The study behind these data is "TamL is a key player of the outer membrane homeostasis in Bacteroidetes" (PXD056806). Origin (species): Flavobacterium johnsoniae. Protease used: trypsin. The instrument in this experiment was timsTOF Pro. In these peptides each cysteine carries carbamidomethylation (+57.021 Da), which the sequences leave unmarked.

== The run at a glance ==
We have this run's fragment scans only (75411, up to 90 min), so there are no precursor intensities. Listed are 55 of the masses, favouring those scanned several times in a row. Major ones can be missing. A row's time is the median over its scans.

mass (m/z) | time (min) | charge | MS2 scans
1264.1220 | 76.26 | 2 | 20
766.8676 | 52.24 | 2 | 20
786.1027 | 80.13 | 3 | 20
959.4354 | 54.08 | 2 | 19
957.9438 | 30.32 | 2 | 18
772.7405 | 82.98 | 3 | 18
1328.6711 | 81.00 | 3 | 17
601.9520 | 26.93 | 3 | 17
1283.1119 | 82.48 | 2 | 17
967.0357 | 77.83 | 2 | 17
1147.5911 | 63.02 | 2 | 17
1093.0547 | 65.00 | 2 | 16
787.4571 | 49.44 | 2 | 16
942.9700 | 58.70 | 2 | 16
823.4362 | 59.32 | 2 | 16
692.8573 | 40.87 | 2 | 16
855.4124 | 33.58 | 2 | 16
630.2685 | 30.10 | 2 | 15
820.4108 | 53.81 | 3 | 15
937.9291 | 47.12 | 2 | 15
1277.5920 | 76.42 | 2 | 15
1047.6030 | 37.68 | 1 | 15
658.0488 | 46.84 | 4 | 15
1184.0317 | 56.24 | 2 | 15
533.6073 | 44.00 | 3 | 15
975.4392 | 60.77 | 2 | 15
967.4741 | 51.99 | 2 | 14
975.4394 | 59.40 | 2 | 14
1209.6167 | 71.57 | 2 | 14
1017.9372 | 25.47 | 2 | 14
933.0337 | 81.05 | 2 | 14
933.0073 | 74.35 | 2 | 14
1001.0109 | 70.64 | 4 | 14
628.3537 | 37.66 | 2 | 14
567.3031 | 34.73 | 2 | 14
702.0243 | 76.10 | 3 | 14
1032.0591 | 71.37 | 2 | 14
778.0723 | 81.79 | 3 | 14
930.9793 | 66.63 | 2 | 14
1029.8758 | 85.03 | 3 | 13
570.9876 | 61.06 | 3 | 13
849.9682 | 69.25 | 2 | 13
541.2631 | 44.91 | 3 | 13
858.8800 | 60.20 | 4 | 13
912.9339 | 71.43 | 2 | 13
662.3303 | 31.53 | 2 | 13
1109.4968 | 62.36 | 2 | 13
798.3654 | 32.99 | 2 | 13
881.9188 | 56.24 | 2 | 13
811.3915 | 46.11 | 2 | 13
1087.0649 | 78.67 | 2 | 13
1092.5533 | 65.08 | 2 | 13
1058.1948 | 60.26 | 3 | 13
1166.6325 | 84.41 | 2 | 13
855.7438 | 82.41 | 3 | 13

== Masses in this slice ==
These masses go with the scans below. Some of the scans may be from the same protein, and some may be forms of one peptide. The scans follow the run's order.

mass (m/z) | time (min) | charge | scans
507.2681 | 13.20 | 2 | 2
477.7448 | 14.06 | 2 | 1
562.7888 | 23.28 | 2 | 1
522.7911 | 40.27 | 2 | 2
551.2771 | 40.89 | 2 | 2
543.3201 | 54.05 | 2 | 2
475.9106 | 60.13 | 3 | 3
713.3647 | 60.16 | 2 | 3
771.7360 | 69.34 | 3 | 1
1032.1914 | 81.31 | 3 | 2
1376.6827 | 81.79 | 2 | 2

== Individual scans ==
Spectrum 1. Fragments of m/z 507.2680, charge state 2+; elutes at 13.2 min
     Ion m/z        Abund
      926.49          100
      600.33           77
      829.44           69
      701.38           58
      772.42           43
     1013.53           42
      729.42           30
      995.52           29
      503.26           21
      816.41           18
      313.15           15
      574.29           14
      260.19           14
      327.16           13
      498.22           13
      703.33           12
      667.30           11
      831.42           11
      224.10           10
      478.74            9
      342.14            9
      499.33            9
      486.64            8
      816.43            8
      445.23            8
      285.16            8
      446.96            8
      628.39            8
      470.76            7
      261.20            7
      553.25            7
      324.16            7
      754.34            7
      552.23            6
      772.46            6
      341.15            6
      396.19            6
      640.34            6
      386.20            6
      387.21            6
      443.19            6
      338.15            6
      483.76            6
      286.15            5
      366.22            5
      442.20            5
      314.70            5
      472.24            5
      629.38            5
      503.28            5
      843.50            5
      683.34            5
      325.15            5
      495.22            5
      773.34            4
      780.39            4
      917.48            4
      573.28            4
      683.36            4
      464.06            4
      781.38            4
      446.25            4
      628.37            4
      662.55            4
Explained peaks:
503.28 → y(4)
600.33 → y(5) +P
701.38 → y(6) +T
772.42 → y(7) +A
829.44 → y(8) +G
926.49 → y(9) +P
313.15 → b(4)
754.34 → b(8)
224.10 → b(3)-H2O
396.19 → b(5)-H2O
285.16 → a(4)
1013.53 → precursor
327.16 → int TPQ
341.15 → int PQD
442.20 → int TPQD
Call: SPGATPQDIK, 99%
Protein: Copper-exporting ATPase (Fjoh_2536, A5FGV9)

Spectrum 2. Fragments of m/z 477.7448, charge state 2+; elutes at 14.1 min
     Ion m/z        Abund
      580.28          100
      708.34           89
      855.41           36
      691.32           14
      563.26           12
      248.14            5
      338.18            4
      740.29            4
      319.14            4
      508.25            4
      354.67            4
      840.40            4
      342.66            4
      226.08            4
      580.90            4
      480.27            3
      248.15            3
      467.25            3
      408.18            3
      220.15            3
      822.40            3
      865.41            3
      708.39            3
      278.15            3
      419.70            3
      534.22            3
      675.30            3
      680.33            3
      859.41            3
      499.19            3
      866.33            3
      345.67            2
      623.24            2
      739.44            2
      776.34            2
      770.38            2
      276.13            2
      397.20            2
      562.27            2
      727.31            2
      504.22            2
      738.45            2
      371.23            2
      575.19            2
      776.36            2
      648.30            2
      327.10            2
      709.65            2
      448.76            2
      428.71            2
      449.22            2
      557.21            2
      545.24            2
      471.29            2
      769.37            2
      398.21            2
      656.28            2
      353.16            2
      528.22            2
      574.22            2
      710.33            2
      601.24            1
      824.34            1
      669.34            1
Explained peaks:
338.18 → y(2) +YR
580.28 → y(4) +NQ
708.34 → y(5) +Q
855.41 → y(6) +F
449.22 → y(3)-NH3
562.27 → y(4)-H2O
563.26 → y(4)-NH3
691.32 → y(5)-NH3
419.70 → y(6)-NH3 2+
Call: VFQNQYR, 98%
Protein: Copper-exporting ATPase (Fjoh_2536, A5FGV9)

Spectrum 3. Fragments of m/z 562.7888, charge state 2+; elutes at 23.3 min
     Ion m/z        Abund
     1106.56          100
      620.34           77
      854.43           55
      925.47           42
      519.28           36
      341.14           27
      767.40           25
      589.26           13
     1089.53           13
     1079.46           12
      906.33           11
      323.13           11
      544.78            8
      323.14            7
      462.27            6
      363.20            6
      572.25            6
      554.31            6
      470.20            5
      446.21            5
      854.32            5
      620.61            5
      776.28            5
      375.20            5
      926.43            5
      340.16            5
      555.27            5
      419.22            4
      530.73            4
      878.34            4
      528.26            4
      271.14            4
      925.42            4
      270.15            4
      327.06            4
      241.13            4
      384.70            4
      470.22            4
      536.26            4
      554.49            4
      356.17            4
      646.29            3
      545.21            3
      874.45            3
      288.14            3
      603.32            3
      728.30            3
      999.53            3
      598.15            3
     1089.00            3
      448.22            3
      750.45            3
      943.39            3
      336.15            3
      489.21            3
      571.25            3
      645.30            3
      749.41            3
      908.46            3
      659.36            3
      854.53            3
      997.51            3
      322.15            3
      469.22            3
Explained peaks:
363.20 → y(3) +STR
462.27 → y(4) +V
519.28 → y(5) +G
620.34 → y(6) +T
767.40 → y(7) +F
854.43 → y(8) +S
925.47 → y(9) +A
271.14 → b(3) +QAA
375.20 → y(7)-H2O 2+
908.46 → y(9)-NH3
340.16 → b(4)-H2O
341.14 → b(4)-NH3
589.26 → b(6)-NH3
645.30 → b(7)-H2O
336.15 → int SFT
Call: QAASFTGVSTR, 99%
Protein: Uncharacterized protein (SAMN05444388_108190, A0A1M6PS44)

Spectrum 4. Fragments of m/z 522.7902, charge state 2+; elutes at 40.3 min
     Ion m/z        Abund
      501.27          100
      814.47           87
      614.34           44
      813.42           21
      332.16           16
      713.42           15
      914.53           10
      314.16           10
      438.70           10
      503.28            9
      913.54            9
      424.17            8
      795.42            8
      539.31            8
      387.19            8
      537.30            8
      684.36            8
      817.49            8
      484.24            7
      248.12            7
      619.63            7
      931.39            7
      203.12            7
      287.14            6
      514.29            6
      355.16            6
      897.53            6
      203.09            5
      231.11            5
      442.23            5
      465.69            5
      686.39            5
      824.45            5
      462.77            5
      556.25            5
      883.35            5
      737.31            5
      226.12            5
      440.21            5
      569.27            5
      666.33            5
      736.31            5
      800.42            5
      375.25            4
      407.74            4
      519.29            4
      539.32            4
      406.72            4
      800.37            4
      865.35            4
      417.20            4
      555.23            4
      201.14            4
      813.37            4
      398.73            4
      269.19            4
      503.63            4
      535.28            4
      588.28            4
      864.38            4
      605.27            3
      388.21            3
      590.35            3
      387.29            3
Explained peaks:
501.27 → y(4)
614.34 → y(5) +L
713.42 → y(6) +V
814.47 → y(7) +T
407.74 → y(7) 2+
913.54 → y(8) +V
231.11 → b(2) +MV
332.16 → b(3) +T
387.19 → y(3)-NH3
484.24 → y(4)-NH3
398.73 → y(7)-H2O 2+
314.16 → b(3)-H2O
203.12 → a(2)
914.53 → y(8) iso1
Call: MVTVLPQEK, 99%
Protein: Uncharacterized protein (SAMN05444388_108190, A0A1M6PS44)

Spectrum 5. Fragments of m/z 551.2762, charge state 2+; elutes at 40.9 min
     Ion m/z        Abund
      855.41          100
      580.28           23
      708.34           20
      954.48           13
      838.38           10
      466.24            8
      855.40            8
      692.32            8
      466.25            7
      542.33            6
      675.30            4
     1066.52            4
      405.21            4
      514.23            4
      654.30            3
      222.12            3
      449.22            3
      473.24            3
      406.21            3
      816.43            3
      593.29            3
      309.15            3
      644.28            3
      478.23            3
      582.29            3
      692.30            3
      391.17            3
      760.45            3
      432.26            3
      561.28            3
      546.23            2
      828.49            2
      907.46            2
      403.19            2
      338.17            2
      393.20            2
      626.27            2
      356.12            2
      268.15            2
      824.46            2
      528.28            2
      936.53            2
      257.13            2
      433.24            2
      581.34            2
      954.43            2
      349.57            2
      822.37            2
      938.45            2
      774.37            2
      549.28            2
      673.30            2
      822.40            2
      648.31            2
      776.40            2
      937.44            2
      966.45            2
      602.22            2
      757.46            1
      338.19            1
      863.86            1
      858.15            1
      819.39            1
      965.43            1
Relative to scan 2, the neutral mass is about 147.06 Da heavier. The peaks in common include that scan's y(2), y(4), y(5) and y(6).
Explained peaks:
338.19 → y(2) +YR
466.24 → y(3) +Q
580.28 → y(4) +N
708.34 → y(5) +Q
855.41 → y(6) +F
954.48 → y(7) +V
449.22 → y(3)-NH3
838.38 → y(6)-NH3
937.44 → y(7)-NH3
Call: FVFQNQYR, 99%
Protein: Copper-exporting ATPase (Fjoh_2536, A5FGV9)

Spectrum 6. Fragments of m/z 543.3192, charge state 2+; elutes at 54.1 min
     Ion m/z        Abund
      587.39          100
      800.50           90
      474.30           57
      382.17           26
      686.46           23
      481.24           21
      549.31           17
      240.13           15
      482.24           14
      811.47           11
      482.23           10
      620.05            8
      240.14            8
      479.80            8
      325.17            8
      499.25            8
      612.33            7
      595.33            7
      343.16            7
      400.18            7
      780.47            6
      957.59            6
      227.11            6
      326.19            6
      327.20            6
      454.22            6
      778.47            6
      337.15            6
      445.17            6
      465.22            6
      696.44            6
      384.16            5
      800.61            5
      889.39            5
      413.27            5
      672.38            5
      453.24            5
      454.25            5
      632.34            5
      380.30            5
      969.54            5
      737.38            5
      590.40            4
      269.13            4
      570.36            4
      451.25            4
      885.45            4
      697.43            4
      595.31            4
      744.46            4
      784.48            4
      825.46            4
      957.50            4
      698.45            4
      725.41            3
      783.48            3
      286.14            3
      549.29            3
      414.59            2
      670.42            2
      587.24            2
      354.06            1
Explained peaks:
474.30 → y(4)
587.39 → y(5) +I
686.46 → y(6) +V
800.50 → y(7) +N
286.14 → b(3) +EGV
400.18 → b(4) +N
499.25 → b(5) +V
612.33 → b(6) +I
725.41 → b(7) +L
570.36 → y(5)-NH3
783.48 → y(7)-NH3
382.17 → b(4)-H2O
481.24 → b(5)-H2O
482.23 → b(5)-NH3
595.31 → b(6)-NH3
327.20 → int NVI
Call: EGVNVILVSR, 99%
Protein: Short-chain dehydrogenase/reductase SDR (Fjoh_5037, A5F9T3)

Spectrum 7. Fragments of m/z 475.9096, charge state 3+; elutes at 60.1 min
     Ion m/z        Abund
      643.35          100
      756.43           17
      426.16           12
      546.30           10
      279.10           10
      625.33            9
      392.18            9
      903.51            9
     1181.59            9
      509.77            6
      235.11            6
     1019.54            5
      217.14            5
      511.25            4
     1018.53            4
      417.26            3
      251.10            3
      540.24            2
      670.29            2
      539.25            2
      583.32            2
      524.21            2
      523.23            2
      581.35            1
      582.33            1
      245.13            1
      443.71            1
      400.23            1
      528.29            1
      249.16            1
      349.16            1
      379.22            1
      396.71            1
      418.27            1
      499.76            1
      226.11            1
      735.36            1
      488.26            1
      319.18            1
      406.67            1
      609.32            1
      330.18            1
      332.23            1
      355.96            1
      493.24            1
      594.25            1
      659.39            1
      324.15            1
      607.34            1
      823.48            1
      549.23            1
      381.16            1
Explained peaks:
417.26 → y(3) +NKR
546.30 → y(4) +E
643.35 → y(5) +P
756.43 → y(6) +L
903.51 → y(7) +F
1018.53 → y(8) +D
509.77 → y(8) 2+
1181.59 → y(9) +Y
523.23 → b(4)
670.29 → b(5) +F
400.23 → y(3)-NH3
528.29 → y(4)-H2O
217.14 → a(2)
279.10 → int YD
392.18 → int LYD
426.16 → int YDF
539.25 → int LYDF
1019.54 → y(8) iso1
Call: MLYDFLPENKR, 99%
Protein: Copper-exporting ATPase (Fjoh_2536, A5FGV9)

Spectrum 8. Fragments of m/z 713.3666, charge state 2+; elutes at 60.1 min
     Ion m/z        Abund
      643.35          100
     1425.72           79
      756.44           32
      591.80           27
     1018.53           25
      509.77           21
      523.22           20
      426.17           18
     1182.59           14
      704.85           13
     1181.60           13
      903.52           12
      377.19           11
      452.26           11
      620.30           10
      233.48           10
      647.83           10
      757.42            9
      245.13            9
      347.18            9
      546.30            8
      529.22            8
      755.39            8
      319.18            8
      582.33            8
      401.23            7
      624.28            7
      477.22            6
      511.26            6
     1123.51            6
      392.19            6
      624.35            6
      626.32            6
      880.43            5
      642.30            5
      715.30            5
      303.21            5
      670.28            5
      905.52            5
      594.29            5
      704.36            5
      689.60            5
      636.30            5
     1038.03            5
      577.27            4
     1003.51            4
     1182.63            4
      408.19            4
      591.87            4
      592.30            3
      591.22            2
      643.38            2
The same neutral mass as scan 7, in a different charge state and at about the same time. Shared peaks include that scan's b(4), y(4), y(5), y(6), y(7), y(8), y(8) 2+ and y(9).
Explained peaks:
546.30 → y(4)
643.35 → y(5) +P
756.44 → y(6) +L
903.52 → y(7) +F
452.26 → y(7) 2+
1018.53 → y(8) +D
509.77 → y(8) 2+
1181.60 → y(9) +Y
245.13 → b(2) +ML
408.19 → b(3) +Y
523.22 → b(4) +D
880.43 → b(7) +FLP
1123.51 → b(9) +EN
626.32 → y(5)-NH3
704.36 → precursor-H2O 2+
704.85 → precursor-NH3 2+
1425.72 → precursor
392.19 → int LYD
426.17 → int YDF
1182.59 → y(9) iso1
Call: MLYDFLPENKR, 99%
Protein: Copper-exporting ATPase (Fjoh_2536, A5FGV9)

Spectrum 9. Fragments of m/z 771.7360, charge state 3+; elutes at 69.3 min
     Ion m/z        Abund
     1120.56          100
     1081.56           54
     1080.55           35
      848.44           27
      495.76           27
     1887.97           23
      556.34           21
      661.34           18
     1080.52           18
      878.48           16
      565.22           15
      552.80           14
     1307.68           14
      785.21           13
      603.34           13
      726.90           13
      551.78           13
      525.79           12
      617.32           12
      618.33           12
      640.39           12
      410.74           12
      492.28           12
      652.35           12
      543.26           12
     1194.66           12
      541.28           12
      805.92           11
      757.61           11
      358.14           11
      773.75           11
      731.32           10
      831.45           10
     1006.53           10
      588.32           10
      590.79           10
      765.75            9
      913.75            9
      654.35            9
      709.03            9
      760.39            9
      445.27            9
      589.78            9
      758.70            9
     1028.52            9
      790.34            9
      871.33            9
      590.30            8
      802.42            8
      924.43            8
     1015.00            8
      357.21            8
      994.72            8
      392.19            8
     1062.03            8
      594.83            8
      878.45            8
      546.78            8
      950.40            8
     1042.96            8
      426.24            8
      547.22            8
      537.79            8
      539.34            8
Explained peaks:
878.48 → y(7)
1080.55 → y(9) +SD
1307.68 → y(11) +NI
654.35 → y(11) 2+
556.34 → b(5)
848.44 → b(7) +YE
1006.53 → b(9) +GT
1120.56 → b(10) +N
617.32 → b(11) 2+ +I
588.32 → y(10)-H2O 2+
426.24 → b(4)-NH3
551.78 → b(10)-H2O 2+
765.75 → precursor-H2O 3+
Call: KSNIIYEGTNISDDNYLLIK, 90%
Protein: Copper-exporting ATPase (Fjoh_2536, A5FGV9)

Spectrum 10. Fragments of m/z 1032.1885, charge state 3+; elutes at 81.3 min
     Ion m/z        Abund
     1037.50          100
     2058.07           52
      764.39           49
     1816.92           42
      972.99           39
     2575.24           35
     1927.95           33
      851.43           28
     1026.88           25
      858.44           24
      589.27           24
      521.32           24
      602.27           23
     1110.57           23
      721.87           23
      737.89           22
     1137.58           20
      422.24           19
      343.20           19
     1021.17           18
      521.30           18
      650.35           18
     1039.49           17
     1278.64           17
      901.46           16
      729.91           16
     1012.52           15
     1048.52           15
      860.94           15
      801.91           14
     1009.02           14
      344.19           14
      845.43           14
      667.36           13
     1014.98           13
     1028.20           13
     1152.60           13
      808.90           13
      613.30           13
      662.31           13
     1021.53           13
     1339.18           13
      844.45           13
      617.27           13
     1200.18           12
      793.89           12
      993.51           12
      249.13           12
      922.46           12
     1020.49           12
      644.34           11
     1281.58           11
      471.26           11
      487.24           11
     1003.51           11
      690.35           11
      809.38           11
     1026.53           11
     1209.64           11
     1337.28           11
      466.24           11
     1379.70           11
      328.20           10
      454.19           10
Explained peaks:
422.24 → y(3) +FQK
521.32 → y(4) +V
650.35 → y(5) +E
764.39 → y(6) +N
851.43 → y(7) +S
1037.50 → y(8) +W
1278.64 → y(10) +QL
1379.70 → y(11) +T
690.35 → y(11) 2+
1137.58 → b(10)
801.91 → b(14) 2+
858.44 → b(15) 2+ +L
1816.92 → b(16) +T
972.99 → b(17) 2+ +Q
2058.07 → b(18) +L
1020.49 → y(8)-NH3
737.89 → y(12)-H2O 2+
1927.95 → b(17)-NH3
1026.53 → precursor-NH3 3+
343.20 → int LTQ
1026.88 → precursor-NH3 3+ iso1
Call: VIEMEVLHSVSQSYLTQLWSNEVFQK, 90%
Protein: Copper-exporting ATPase (Fjoh_2536, A5FGV9)

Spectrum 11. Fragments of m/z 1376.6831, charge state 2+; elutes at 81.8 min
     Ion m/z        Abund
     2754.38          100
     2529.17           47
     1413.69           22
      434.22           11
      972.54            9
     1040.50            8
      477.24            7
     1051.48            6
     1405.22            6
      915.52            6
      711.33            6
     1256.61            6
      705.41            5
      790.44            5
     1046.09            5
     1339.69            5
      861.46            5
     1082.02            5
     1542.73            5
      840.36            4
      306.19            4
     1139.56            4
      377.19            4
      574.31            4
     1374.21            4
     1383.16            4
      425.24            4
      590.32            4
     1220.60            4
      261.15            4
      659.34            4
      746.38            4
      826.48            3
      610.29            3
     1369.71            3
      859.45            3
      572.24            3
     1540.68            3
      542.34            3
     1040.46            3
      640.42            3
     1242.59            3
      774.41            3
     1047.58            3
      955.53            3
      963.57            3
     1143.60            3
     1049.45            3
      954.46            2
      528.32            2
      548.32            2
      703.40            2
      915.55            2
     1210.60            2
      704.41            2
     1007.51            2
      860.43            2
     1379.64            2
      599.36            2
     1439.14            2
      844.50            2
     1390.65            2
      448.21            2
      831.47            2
Explained peaks:
434.22 → y(4)
711.33 → y(6) +NY
840.36 → y(7) +E
1040.50 → y(9) +SL
1413.69 → y(12) +PYI
1542.73 → y(13) +E
1082.02 → y(19) 2+
477.24 → b(4)
590.32 → b(5) +L
703.40 → b(6) +L
790.44 → b(7) +S
1047.58 → b(10) +SIG
1339.69 → b(12) +YE
859.45 → b(8)-H2O
972.54 → b(9)-H2O
Call: EIAYLLSSIGYEPYISLENYETGK, 90%
Protein: Copper-exporting ATPase (Fjoh_2536, A5FGV9)

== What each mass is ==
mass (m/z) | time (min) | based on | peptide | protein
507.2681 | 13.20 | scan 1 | SPGATPQDIK | Copper-exporting ATPase (A5FGV9)
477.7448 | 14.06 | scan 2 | VFQNQYR | Copper-exporting ATPase (A5FGV9)
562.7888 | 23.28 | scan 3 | QAASFTGVSTR | Uncharacterized protein (A0A1M6PS44)
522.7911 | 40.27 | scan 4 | MVTVLPQEK | Uncharacterized protein (A0A1M6PS44)
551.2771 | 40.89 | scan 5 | FVFQNQYR | Copper-exporting ATPase (A5FGV9)
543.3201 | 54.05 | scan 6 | EGVNVILVSR | Short-chain dehydrogenase/reductase SDR (A5F9T3)
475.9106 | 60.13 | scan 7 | MLYDFLPENKR | Copper-exporting ATPase (A5FGV9)
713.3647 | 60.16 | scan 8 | MLYDFLPENKR | Copper-exporting ATPase (A5FGV9)
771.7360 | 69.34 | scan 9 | KSNIIYEGTNISDDNYLLIK | Copper-exporting ATPase (A5FGV9)
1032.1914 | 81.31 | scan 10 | VIEMEVLHSVSQSYLTQLWSNEVFQK | Copper-exporting ATPase (A5FGV9)
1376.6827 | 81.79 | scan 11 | EIAYLLSSIGYEPYISLENYETGK | Copper-exporting ATPase (A5FGV9)

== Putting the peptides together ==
- Scans 1, 2, 5, 7, 8, 9, 10 and 11: 7 peptides of Copper-exporting ATPase (Fjoh_2536, A5FGV9). These scans cover residues 52-61, 138-161, 379-404, 510-529, 542-552 and 610-617 of its 795 residues.
- Scans 3 and 4: 2 peptides of Uncharacterized protein (SAMN05444388_108190, A0A1M6PS44). These scans cover residues 89-97 and 103-113 of its 159 residues.